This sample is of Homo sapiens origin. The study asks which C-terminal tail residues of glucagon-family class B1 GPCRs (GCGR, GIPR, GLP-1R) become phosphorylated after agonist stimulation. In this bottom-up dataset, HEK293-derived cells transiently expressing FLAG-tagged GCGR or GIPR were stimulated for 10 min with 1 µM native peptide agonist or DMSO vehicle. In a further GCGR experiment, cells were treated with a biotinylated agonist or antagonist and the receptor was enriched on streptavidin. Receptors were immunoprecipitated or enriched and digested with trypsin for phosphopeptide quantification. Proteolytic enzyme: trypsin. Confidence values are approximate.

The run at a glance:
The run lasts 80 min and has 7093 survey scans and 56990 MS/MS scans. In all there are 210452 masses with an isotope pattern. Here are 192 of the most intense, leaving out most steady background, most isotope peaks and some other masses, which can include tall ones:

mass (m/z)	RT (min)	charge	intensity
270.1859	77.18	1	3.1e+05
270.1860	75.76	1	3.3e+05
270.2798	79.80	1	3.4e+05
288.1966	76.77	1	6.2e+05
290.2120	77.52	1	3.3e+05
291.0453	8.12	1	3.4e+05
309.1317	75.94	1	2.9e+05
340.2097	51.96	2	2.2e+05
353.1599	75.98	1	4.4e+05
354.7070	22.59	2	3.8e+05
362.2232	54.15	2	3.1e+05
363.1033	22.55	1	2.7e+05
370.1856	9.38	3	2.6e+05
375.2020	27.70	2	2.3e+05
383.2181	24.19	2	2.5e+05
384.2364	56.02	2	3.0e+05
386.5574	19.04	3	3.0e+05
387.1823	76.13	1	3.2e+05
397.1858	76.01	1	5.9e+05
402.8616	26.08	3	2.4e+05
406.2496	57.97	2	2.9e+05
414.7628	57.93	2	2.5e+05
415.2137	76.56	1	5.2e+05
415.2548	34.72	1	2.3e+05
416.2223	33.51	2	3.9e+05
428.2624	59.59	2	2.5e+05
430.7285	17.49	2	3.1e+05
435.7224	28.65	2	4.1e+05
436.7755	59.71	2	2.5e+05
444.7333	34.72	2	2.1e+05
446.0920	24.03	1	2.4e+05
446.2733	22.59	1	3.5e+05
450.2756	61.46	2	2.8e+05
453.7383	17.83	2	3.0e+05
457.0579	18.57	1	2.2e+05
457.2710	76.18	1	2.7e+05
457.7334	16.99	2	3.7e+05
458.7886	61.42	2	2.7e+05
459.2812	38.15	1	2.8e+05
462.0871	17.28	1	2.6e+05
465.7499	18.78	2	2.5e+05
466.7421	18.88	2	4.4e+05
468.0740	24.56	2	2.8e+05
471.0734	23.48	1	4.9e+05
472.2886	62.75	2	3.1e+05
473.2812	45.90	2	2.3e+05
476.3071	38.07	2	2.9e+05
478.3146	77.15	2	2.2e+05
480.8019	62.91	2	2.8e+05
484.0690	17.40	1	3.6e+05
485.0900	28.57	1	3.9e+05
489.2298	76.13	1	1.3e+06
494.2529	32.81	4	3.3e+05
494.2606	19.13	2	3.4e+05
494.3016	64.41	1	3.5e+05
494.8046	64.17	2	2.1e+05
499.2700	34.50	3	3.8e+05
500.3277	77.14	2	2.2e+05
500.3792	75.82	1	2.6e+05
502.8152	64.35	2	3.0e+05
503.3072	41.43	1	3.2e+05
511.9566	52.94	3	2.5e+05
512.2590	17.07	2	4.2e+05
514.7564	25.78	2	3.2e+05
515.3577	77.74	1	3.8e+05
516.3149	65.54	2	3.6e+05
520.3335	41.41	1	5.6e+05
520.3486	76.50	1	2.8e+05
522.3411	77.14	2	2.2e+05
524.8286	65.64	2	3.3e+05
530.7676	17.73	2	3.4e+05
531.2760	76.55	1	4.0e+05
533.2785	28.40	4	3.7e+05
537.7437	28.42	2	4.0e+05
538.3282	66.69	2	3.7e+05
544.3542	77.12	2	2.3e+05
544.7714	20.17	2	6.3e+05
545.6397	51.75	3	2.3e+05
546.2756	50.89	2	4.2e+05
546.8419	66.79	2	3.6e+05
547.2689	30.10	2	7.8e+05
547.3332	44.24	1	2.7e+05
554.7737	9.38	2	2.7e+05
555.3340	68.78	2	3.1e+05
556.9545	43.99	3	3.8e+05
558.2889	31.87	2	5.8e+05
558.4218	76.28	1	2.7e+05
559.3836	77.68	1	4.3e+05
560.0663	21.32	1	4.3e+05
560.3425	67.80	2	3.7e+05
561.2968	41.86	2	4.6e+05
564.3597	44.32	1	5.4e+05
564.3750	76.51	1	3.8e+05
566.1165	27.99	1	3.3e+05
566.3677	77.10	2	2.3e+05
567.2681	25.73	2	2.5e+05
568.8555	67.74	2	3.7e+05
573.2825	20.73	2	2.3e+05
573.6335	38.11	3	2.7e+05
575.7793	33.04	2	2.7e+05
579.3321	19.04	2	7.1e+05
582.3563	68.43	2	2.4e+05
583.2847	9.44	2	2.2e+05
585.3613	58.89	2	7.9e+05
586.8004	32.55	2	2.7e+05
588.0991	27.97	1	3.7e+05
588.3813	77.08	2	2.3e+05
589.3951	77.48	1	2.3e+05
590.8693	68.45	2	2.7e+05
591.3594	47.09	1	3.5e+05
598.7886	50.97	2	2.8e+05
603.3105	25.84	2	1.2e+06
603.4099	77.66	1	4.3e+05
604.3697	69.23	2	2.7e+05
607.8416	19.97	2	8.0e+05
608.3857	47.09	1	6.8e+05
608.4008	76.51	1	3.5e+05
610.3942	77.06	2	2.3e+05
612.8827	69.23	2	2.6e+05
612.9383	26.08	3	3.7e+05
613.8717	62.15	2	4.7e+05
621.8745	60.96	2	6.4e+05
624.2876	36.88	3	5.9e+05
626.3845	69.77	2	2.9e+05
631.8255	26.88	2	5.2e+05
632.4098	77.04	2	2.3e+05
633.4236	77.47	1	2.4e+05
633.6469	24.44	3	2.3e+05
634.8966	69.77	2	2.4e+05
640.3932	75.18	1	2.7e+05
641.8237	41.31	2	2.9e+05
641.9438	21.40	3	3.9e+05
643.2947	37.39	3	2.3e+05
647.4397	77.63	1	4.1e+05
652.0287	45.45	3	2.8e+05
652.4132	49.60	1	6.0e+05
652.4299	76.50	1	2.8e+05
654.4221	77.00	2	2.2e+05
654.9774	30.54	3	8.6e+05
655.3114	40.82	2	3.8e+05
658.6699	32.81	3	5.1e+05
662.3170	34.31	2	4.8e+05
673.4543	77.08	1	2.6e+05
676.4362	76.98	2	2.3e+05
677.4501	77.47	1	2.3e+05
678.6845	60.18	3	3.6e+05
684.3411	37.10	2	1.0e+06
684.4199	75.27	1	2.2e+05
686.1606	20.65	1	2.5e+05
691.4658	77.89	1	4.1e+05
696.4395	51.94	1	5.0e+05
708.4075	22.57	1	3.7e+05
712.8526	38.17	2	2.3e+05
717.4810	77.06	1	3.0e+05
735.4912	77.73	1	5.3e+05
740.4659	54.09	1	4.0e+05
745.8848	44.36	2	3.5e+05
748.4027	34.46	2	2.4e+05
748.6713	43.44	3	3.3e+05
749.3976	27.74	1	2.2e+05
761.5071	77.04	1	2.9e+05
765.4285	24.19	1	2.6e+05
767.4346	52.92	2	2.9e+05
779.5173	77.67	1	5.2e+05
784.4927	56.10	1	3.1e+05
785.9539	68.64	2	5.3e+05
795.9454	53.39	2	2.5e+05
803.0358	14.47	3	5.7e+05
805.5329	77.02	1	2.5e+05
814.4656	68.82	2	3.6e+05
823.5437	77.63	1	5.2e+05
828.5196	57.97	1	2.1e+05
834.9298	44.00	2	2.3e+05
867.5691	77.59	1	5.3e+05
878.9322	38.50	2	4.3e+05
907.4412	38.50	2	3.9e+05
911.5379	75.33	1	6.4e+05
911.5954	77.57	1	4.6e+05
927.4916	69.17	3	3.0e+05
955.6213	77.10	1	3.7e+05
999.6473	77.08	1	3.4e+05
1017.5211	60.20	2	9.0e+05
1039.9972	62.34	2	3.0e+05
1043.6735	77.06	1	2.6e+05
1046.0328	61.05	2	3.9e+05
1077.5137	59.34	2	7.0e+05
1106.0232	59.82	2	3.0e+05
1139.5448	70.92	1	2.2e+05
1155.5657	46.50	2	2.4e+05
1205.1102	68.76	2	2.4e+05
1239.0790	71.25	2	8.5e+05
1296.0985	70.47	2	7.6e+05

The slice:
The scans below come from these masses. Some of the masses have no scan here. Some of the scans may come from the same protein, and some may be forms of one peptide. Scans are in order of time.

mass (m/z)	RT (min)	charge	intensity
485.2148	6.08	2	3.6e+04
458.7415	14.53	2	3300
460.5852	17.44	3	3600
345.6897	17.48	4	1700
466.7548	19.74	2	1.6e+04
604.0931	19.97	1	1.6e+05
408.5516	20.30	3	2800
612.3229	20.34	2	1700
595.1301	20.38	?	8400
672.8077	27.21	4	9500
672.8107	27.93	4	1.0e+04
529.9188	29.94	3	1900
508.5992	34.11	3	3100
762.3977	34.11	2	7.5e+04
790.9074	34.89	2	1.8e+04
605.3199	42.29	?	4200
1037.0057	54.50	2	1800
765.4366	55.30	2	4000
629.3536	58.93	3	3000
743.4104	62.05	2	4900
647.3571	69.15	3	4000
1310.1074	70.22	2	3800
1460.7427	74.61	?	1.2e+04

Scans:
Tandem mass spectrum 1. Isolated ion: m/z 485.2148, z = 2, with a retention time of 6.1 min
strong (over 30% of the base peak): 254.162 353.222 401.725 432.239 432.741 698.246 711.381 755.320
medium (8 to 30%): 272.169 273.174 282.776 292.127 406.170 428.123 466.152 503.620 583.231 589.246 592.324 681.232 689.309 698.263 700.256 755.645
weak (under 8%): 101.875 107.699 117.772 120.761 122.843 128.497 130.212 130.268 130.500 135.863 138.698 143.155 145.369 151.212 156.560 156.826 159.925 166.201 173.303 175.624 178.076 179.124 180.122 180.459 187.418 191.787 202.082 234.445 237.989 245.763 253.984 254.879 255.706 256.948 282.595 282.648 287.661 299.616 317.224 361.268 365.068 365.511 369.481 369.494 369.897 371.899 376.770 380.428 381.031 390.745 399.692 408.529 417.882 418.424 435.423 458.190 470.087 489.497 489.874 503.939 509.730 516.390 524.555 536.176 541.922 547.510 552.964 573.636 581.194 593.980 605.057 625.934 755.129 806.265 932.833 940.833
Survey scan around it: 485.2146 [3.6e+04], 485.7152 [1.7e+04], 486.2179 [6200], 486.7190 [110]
Top candidate: HEANMDPR
Estimated probability: 70%
From: Armadillo repeat-containing X-linked protein 4 (ARMCX4, Q5H9R4), if the peptide is right
Peak assignments: y2 272.169; b5 583.231; b6 698.263; y2-H2O 254.162; b6-NH3 681.232

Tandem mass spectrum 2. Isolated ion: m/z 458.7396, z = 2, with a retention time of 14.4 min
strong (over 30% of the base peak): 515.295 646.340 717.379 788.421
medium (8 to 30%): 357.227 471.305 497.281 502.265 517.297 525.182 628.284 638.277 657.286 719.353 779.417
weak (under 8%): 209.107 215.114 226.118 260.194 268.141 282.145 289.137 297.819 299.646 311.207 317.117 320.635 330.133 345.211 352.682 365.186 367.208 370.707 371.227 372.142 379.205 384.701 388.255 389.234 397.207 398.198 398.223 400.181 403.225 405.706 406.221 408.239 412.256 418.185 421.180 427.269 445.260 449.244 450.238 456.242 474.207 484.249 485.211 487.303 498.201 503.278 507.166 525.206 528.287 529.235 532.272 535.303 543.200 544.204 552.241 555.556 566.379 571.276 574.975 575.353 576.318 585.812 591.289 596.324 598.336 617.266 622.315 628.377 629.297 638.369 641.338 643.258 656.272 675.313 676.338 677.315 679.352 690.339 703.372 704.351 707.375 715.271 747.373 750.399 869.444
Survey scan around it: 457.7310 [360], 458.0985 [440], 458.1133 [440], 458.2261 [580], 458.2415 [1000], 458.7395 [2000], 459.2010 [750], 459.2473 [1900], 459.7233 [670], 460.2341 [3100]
Top candidate: (cam)-AAAEEQIK
Estimated probability: 90%
From: Importin-9 (IPO9, Q96P70)
Peak assignments: y2 260.194; y3 388.255; y4 517.297; y5 646.340; y6 717.379; y7 788.421; b4 400.181; b5 529.235; b6 657.286; y3-NH3 371.227

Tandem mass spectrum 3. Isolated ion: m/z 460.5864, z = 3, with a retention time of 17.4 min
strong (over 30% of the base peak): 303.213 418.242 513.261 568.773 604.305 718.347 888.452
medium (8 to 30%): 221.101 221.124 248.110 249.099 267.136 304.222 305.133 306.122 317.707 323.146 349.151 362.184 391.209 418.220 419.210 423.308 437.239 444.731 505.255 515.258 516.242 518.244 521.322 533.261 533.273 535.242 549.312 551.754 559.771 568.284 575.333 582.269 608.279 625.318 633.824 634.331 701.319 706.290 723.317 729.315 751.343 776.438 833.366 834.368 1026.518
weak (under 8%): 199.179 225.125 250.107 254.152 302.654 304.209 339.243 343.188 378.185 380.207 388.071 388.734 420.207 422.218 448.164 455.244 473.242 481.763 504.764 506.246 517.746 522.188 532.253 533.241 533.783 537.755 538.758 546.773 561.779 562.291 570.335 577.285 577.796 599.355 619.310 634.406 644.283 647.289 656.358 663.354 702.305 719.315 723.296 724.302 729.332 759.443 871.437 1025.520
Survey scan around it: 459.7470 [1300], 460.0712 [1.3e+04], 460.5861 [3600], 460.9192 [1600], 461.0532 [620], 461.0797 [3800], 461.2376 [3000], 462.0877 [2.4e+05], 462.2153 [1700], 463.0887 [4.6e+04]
Top candidate: LLQHGINADDKR
Estimated probability: 99%
From: Importin-9 (IPO9, Q96P70)
Peak assignments: y2 303.213; y3 418.242; y4 533.273; y4++ 267.136; y5 604.305; y5++ 302.654; y6 718.347; y8 888.452; y8++ 444.731; y9 1025.520; y9++ 513.261; y10++ 577.285; y11++ 633.824; b5 549.312; b7 776.438; b9++ 481.763; y4-H2O 515.258; y4-NH3 516.242; y6-NH3 701.319; y8-NH3 871.437; y10-H2O++ 568.284; y10-NH3++ 568.773; y11-NH3++ 625.318; b7-NH3++ 380.207; b9-NH3++ 473.242; a2 199.179; a5 521.322; int. QHG 323.146; y11++ 13C 634.331

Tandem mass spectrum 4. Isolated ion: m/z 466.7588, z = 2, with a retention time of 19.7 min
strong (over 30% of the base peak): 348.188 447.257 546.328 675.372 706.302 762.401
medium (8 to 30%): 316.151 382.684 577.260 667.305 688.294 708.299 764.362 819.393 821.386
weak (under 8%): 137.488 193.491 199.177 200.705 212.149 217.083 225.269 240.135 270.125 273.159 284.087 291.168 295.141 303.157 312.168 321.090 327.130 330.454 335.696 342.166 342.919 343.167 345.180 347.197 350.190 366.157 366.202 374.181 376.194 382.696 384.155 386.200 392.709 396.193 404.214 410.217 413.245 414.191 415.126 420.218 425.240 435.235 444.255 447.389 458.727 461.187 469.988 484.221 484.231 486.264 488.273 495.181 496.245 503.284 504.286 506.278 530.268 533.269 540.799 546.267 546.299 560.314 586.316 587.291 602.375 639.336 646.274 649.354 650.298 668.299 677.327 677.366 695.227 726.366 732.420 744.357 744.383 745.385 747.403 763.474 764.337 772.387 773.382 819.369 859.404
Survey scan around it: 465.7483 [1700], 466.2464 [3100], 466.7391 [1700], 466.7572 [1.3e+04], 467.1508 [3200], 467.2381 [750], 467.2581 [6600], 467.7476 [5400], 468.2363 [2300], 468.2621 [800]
Top candidate: (cam)-LSEVVGSGK
Estimated probability: 50%
From: Lipoamide acyltransferase component of branched-chain alpha-keto acid dehydrogenase complex, mitochondrial (DBT, P11182), if the peptide is right
Peak assignments: y3 291.168; y4 348.188; y5 447.257; y6 546.328; y7 675.372; y8 762.401; b4 486.264; y3-H2O 273.159; y8-H2O 744.383; y8-NH3 745.385; b2-H2O 240.135; int. SEV 316.151

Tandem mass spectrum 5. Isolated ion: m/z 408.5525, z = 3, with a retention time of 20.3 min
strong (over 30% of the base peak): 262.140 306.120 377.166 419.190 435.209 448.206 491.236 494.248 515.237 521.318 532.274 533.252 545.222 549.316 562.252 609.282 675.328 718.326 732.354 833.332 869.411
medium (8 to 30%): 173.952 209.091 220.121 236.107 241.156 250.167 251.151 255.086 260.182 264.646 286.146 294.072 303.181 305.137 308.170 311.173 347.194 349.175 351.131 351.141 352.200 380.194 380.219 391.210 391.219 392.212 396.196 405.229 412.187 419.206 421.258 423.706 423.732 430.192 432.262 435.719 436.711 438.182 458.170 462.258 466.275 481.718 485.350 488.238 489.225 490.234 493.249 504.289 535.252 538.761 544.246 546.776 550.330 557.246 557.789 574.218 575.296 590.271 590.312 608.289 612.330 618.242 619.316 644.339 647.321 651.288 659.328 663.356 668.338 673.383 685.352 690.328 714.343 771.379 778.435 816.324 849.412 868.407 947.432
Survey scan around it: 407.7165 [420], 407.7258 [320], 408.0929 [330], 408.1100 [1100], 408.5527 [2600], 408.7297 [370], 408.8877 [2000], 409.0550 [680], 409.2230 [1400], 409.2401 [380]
Relative to scan 3, the neutral mass is about 156.10 Da lighter. Shared peaks include scan 3's b5. Shifted by that mass: that scan's y3 to 262.140 (y2 here), y4 to 377.166 (y3 here), y5 to 448.206 (y4 here), y6 to 562.252 (y5 here), y8 to 732.354 (y7 here).
Top candidate: LLQHGINADDK
Estimated probability: 99%
From: Importin-9 (IPO9, Q96P70)
Peak assignments: y2 262.140; y3 377.166; y4 448.206; y5 562.252; y6 675.328; y7 732.354; y8 869.411; y8++ 435.209; b5 549.316; y4-H2O 430.192; y5-H2O 544.246; y5-NH3 545.222; y7-H2O 714.343; y9-H2O++ 490.234; y10-H2O++ 546.776; a5 521.318; int. HGI 308.170

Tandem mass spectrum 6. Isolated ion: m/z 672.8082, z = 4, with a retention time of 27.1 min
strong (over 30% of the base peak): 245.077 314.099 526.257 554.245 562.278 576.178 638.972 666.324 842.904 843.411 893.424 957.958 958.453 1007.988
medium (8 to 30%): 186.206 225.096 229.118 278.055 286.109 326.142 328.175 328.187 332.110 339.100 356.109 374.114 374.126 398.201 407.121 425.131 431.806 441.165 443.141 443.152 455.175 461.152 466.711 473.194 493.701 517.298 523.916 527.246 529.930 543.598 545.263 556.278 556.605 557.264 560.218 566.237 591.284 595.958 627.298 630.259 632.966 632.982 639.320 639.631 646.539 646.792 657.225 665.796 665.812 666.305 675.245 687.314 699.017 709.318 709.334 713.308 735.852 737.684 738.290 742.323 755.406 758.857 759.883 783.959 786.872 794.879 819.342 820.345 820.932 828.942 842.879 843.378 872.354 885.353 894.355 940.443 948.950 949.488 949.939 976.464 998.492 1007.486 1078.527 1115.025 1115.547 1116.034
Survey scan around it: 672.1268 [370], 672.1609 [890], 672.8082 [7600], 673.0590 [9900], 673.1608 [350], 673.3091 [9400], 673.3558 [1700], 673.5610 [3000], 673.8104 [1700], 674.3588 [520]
Top candidate: DSEEDVVETPAVSHDEH(cam)THQEIK
Estimated probability: 70%
From: Lipoamide acyltransferase component of branched-chain alpha-keto acid dehydrogenase complex, mitochondrial (DBT, P11182), if the peptide is right
Peak assignments: y4 517.298; y6 755.406; y7 949.488; y8 1078.527; y10++ 665.812; y11++ 709.334; y12++ 758.857; y13+++ 529.930; y14++ 842.904; y14+++ 562.278; y15++ 893.424; y15+++ 595.958; y16++ 957.958; y16+++ 638.972; y17++ 1007.486; b3 332.110; b4 461.152; b5 576.178; b6 675.245; y16-H2O++ 948.950; y17-H2O++ 998.492; b3-H2O 314.099; b4-H2O 443.141; b8-H2O 885.353; int. VVE 328.187; y16++ 13C 958.453; y17++ 13C 1007.988

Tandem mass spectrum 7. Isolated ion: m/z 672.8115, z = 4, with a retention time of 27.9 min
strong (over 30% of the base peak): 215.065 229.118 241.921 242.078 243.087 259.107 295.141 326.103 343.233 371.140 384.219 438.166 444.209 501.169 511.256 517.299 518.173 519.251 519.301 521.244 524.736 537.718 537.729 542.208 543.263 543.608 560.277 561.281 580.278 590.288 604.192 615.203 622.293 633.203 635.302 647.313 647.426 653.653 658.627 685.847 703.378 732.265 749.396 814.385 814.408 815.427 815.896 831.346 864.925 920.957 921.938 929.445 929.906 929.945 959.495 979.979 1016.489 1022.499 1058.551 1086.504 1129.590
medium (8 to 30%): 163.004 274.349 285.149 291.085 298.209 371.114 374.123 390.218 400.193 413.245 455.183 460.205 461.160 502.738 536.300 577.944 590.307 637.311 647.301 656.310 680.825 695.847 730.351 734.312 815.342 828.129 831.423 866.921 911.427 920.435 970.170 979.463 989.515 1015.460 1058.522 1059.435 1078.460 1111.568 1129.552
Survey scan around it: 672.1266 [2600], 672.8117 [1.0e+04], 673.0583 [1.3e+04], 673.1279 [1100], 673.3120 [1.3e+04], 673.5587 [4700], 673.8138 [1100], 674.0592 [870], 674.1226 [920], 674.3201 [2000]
Top candidate: (cam)-DSEEDVVETPAVSHDEHTHQEIK
Estimated probability: 65%
Other possibilities: D(cam)SEEDVVETPAVSHDEHTHQEIK (confidence 5%)
Localization is not certain.
From: Lipoamide acyltransferase component of branched-chain alpha-keto acid dehydrogenase complex, mitochondrial (DBT, P11182), if the peptide is right
Peak assignments under the best match: y4 517.299; y8++ 511.256; y10++ 637.311; y11++ 680.825; y12++ 730.351; y14++ 814.385; y14+++ 543.263; y15++ 864.925; y16++ 929.445; b4 518.173; b5 633.203; b6 732.265; b7 831.346; y8-NH3++ 502.738; y16-H2O++ 920.435; b2-H2O 242.078; b3-H2O 371.114; y16++ 13C 929.945

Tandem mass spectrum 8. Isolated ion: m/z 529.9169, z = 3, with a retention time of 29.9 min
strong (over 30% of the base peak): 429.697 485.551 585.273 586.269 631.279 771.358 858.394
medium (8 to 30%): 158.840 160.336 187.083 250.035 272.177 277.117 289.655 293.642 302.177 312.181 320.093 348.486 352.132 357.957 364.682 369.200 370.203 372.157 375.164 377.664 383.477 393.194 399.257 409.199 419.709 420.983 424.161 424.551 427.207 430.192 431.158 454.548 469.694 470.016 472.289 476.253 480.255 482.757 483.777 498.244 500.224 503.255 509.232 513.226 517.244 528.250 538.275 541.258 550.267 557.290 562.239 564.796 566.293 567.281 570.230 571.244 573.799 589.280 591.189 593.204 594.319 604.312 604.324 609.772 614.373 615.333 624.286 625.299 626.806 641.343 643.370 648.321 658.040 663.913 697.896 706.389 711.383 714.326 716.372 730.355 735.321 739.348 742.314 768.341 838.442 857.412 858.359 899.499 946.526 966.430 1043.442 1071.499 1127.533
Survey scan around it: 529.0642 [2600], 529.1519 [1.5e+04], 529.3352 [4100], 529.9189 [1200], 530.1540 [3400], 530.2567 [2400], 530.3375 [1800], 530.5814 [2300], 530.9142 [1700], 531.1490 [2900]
Top candidate: (cam)-AQIM(ox)NVSWSADHR
Estimated probability: 75%
From: Lipoamide acyltransferase component of branched-chain alpha-keto acid dehydrogenase complex, mitochondrial (DBT, P11182), if the peptide is right
Peak assignments: y2 312.181; y3 427.207; y4 498.244; y5 585.273; y6 771.358; y7 858.394; y7++ 429.697; y9 1071.499; y10++ 609.772; b3 370.203; b4 517.244; b5 631.279; b6 730.355; y3-H2O 409.199; y6-NH3++ 377.664; b4-NH3 500.224

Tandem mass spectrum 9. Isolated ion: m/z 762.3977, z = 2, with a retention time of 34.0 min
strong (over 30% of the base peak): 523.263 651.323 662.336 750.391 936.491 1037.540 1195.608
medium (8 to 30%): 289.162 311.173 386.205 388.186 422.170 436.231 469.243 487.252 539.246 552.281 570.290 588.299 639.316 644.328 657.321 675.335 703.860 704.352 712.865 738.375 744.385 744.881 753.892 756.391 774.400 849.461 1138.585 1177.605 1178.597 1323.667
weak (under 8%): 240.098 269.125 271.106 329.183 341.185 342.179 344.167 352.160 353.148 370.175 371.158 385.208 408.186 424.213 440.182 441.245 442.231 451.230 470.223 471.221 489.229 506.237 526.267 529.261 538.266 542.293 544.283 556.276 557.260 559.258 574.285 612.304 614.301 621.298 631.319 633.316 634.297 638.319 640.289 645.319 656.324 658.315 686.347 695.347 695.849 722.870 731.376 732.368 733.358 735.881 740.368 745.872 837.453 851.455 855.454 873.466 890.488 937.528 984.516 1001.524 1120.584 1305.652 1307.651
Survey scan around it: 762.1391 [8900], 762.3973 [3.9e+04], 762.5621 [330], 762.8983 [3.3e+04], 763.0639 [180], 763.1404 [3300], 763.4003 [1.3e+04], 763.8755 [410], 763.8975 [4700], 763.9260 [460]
Top candidate: VTQGTTSVVQSFNR
Estimated probability: 99%
Peak assignments: y2 289.162; y3 436.231; y4 523.263; y5 651.323; y6 750.391; y7 849.461; y8 936.491; y9 1037.540; y10 1138.585; y11 1195.608; y12 1323.667; y12++ 662.336; y13++ 712.865; b3 329.183; b4 386.205; b5 487.252; b6 588.299; b7 675.335; b8 774.400; b9 873.466; b10 1001.524; y4-NH3 506.237; y5-H2O 633.316; y5-NH3 634.297; y6-NH3 733.358; y10-H2O 1120.584; y11-H2O 1177.605; y12-H2O 1305.652; y13-H2O++ 703.860; y13-NH3++ 704.352; b3-H2O 311.173; b5-H2O 469.243; b5-NH3 470.223; b6-H2O 570.290; b7-H2O 657.321; b8-H2O 756.391; b9-H2O 855.454; int. TQGT 388.186

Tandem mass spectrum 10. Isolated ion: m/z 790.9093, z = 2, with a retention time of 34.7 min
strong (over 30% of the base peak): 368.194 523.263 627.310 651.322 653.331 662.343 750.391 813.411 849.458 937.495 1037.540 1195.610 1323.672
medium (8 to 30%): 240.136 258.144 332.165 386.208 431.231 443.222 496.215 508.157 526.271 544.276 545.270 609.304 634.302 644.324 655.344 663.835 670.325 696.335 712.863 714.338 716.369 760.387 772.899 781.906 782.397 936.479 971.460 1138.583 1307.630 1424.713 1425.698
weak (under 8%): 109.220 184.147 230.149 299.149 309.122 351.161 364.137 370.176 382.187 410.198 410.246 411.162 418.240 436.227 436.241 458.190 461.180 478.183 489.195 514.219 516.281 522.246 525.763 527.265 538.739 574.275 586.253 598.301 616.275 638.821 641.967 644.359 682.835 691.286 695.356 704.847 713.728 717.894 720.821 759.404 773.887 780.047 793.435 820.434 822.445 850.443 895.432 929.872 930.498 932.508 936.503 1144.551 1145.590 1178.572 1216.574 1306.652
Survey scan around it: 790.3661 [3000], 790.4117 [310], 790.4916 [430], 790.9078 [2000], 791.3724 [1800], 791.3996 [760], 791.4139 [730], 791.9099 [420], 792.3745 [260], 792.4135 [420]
Compared with scan 9, the neutral mass is about 57.02 Da heavier. Shared peaks include scan 9's y7, y8, y9, y10, y11, y12, y12++ and y13++. Moved by the same mass: scan 9's b3 to 386.208, b4 to 443.222, b5 to 544.276, b9 to 930.498.
Top candidate: (cam)-VTQGTTSVVQSFNR
Estimated probability: 85%
Peak assignments: y3 436.227; y4 523.263; y5 651.322; y6 750.391; y7 849.458; y8 936.479; y9 1037.540; y10 1138.583; y11 1195.610; y11++ 598.301; y12 1323.672; y12++ 662.343; y13 1424.713; y13++ 712.863; b2 258.144; b3 386.208; b4 443.222; b5 544.276; b9 930.498; b11 1145.590; y5-NH3 634.302; y11-NH3 1178.572; y12-NH3 1306.652; y12-H2O++ 653.331; b2-H2O 240.136; b3-H2O 368.194; b5-H2O 526.271; b6-H2O 627.310; b7-H2O 714.338; b8-H2O 813.411; a2 230.149; a5 516.281; precursor-H2O++ 781.906; precursor-NH3++ 782.397

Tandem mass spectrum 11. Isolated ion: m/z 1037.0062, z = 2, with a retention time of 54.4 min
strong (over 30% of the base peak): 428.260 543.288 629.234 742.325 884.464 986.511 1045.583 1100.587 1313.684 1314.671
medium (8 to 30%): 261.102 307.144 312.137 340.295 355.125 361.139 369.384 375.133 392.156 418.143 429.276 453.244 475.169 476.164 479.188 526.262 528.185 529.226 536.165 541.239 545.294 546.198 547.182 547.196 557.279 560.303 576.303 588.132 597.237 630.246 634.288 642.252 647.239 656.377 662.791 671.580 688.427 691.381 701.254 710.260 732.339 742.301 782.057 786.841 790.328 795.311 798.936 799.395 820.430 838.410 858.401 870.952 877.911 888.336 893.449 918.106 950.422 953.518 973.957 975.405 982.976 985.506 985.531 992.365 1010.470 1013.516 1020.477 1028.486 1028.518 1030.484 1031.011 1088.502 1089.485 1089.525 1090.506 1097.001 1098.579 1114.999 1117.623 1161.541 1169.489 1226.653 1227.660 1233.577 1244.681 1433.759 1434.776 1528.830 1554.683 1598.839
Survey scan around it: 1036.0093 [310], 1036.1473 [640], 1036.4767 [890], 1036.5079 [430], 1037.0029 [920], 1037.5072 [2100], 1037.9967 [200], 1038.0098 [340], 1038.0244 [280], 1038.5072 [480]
Top candidate: (cam)-AC(cam)ADATLSQITNNIDPVGR
Estimated probability: 65%
From: Guanine nucleotide-binding protein G(I)/G(S)/G(T) subunit beta-1 (GNB1, P62873), if the peptide is right
Peak assignments: y4 428.260; y5 543.288; y6 656.377; y8 884.464; y9 985.506; y10 1098.579; y11 1226.653; y12 1313.684; y15 1598.839; b4 475.169; b5 546.198; b6 647.239; b9 975.405; b10 1088.502; y5-NH3 526.262; b5-H2O 528.185; b6-H2O 629.234; b7-H2O 742.325; a2 261.102; precursor-NH3++ 1028.486

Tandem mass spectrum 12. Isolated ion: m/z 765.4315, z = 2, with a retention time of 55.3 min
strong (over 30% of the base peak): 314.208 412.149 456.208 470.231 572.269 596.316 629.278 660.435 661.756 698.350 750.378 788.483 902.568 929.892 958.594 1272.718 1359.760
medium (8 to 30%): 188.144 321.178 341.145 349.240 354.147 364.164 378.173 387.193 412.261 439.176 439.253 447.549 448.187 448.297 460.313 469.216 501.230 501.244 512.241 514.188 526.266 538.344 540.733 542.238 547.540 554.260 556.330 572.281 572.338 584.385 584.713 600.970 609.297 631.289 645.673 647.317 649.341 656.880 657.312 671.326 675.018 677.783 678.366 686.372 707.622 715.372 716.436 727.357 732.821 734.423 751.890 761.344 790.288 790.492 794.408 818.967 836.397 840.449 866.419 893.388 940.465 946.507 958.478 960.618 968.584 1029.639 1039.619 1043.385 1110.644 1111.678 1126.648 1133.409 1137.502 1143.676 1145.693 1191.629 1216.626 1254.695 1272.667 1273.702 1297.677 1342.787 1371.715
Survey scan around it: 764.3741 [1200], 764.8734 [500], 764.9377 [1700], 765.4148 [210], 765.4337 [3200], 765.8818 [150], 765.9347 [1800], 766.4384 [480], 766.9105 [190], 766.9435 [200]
Top candidate: (cam)-LSENAGIQSLLLSK
Estimated probability: 90%
From: Ankycorbin (RAI14, Q9P0K7)
Peak assignments: y4 460.313; y6 660.435; y7 788.483; y9 958.594; y10 1029.639; y11 1143.676; y11++ 572.338; y12 1272.718; y13 1359.760; b3 387.193; b4 501.230; b5 572.269; b6 629.278; y11-NH3 1126.648; y12-H2O 1254.695; b5-H2O 554.260; int. SLL 314.208

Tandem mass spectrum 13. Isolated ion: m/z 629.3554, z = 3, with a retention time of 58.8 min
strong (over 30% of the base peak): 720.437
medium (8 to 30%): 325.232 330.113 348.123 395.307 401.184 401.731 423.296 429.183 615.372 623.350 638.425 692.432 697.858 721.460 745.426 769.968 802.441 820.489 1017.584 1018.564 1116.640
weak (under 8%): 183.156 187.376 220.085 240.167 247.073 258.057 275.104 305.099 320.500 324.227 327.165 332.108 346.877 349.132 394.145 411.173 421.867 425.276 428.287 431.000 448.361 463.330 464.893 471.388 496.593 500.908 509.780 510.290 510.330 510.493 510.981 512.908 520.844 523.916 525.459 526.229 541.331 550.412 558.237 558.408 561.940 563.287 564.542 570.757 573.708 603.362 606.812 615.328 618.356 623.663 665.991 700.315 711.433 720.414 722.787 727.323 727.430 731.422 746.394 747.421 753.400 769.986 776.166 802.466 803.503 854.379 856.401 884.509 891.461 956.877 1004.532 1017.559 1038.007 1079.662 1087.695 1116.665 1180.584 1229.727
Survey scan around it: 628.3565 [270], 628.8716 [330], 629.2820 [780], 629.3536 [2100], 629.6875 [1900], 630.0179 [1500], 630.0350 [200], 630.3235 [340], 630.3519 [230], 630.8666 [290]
Top candidate: DMTVPILVSK(cam)PPVFTGK
Estimated probability: 35%
From: Lipoamide acyltransferase component of branched-chain alpha-keto acid dehydrogenase complex, mitochondrial (DBT, P11182), if the peptide is right
Peak assignments: y7 745.426; y9 1017.584; y10 1116.640; y11 1229.727; y11++ 615.372; y13++ 720.437; y14++ 769.968; y15++ 820.489; b2 247.073; b3 348.123; y13-H2O++ 711.433; b3-H2O 330.113; b4-H2O 429.183; b5-H2O 526.229; precursor-H2O+++ 623.350; int. PIL 324.227; int. VPIL 423.296; int. PILVS 510.330

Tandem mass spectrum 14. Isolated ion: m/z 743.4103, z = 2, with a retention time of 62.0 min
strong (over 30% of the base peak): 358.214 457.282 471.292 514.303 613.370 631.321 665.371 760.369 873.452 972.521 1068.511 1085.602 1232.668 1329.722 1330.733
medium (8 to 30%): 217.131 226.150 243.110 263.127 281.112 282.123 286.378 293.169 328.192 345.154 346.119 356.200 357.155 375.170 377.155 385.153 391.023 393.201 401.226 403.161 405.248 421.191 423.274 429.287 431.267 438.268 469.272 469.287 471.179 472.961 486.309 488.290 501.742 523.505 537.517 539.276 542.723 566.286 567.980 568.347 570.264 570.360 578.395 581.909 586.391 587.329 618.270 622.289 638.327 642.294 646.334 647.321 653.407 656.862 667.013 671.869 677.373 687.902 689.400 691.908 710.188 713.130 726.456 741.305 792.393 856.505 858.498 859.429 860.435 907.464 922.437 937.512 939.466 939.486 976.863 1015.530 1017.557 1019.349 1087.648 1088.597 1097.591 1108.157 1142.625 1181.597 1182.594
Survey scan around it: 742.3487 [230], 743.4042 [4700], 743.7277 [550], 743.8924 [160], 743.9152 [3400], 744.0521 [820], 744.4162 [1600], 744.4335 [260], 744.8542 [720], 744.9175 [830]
Top candidate: (cam)-VPFLVLEC(cam)PNLK
Estimated probability: 90%
From: Oligosaccharyltransferase complex subunit OSTC (OSTC, Q9NRP0)
Peak assignments: y4 471.292; y5 631.321; y6 760.369; y7 873.452; y8 972.521; y9 1085.602; y10 1232.668; y11 1329.722; y11++ 665.371; b4 514.303; b5 613.370; b6 726.456; b8 1015.530; y11-NH3++ 656.862; a4 486.309; int. PFL 358.214; int. PFLV 457.282; y11 13C 1330.733

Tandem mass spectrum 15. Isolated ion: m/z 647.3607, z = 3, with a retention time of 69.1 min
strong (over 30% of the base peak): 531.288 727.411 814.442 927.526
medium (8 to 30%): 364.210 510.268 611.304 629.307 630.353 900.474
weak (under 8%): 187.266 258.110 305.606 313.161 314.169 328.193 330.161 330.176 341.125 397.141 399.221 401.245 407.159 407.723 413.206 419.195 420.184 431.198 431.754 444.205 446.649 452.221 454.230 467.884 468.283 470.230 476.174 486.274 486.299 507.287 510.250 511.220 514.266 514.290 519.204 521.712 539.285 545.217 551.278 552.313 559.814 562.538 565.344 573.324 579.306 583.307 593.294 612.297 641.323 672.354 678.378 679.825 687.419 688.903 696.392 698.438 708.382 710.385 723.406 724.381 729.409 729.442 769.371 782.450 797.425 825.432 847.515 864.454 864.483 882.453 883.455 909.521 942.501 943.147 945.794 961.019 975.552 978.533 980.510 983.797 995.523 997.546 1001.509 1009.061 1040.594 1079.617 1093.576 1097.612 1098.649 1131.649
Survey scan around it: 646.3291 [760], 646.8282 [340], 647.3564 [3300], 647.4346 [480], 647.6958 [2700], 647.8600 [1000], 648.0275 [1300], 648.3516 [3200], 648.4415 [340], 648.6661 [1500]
Top candidate: EALVDTLTGILSPVQEVR
Estimated probability: 99%
From: Importin-9 (IPO9, Q96P70)
Peak assignments: y4 531.288; y5 630.353; y6 727.411; y6++ 364.210; y7 814.442; y7++ 407.723; y8 927.526; y9 1040.594; y10 1097.612; b3 314.169; b6 629.307; b9 900.474; y4-NH3 514.266; y6-NH3 710.385; y7-NH3 797.425; y8-H2O 909.521; y10-H2O 1079.617; b5-H2O 510.250; b6-H2O 611.304; b7-H2O 724.381; b8-H2O 825.432; b9-H2O 882.453; b10-H2O 995.523; int. ALVD 399.221; int. PVQE 454.230

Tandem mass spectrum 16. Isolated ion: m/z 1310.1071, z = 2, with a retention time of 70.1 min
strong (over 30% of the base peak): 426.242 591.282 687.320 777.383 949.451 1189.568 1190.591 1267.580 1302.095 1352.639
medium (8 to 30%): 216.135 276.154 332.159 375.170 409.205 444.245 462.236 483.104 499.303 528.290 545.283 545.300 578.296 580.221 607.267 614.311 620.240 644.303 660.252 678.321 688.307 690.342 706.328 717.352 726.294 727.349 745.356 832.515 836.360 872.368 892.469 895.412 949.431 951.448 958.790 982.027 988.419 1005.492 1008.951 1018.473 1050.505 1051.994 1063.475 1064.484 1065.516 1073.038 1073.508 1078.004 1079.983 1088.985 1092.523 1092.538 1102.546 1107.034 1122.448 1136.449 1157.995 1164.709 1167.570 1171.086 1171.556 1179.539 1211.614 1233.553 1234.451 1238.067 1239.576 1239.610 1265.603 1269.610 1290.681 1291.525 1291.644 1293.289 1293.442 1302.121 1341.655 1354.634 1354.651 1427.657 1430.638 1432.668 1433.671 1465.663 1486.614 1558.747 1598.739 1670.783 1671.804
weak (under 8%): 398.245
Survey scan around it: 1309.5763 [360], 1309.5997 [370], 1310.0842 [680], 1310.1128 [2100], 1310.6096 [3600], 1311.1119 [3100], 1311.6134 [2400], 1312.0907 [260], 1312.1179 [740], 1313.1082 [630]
Top candidate: (cam)-SVSLTC(cam)MINGFYPSDISVEWEK
Estimated probability: 85%
Peak assignments: y2 276.154; y3 462.236; y4 591.282; y5 690.342; y6 777.383; y8 1005.492; y9 1092.523; y10 1189.568; y11 1352.639; y14 1670.783; y21++ 1238.067; b4 444.245; b5 545.300; b7 836.360; b8 949.451; b9 1063.475; b11 1267.580; b12 1430.638; y10-H2O 1171.556; y16-NH3++ 949.431; y18-NH3++ 1079.983; y20-H2O++ 1179.539; b4-H2O 426.242; b6-H2O 687.320; a2 216.135; int. LTC(cam) 375.170

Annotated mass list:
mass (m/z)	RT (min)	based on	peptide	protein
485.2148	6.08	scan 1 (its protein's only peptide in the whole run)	HEANMDPR (uncertain)	ARMCX4, if the peptide is right (rests on one peptide)
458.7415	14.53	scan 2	(cam)-AAAEEQIK	IPO9
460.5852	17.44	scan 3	LLQHGINADDKR	IPO9
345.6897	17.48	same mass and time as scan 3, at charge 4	LLQHGINADDKR	IPO9
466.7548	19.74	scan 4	(cam)-LSEVVGSGK (uncertain)	DBT, if the peptide is right
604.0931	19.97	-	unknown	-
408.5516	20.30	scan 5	LLQHGINADDK	IPO9
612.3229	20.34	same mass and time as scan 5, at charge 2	LLQHGINADDK	IPO9
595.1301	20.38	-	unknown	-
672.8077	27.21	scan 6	DSEEDVVETPAVSHDEH(cam)THQEIK (uncertain)	DBT, if the peptide is right
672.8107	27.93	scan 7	(cam)-DSEEDVVETPAVSHDEHTHQEIK (uncertain)	DBT, if the peptide is right
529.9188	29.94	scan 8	(cam)-AQIM(ox)NVSWSADHR (uncertain)	DBT, if the peptide is right
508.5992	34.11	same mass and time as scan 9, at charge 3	VTQGTTSVVQSFNR	-
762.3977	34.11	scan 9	VTQGTTSVVQSFNR	-
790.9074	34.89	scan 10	(cam)-VTQGTTSVVQSFNR	-
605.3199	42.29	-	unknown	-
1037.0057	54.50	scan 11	(cam)-AC(cam)ADATLSQITNNIDPVGR (uncertain)	GNB1, if the peptide is right
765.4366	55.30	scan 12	(cam)-LSENAGIQSLLLSK	RAI14
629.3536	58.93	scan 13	DMTVPILVSK(cam)PPVFTGK (only a guess)	DBT, if the peptide is right
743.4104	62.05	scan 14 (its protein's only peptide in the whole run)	(cam)-VPFLVLEC(cam)PNLK	OSTC (rests on one peptide)
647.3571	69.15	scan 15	EALVDTLTGILSPVQEVR	IPO9
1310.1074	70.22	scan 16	(cam)-SVSLTC(cam)MINGFYPSDISVEWEK	-
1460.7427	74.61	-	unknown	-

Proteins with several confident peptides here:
- Scans 2, 3, 5 and 15: 4 peptides of Importin-9 (IPO9, Q96P70). These scans cover residues 23-48 and 866-877 of its 1041 residues.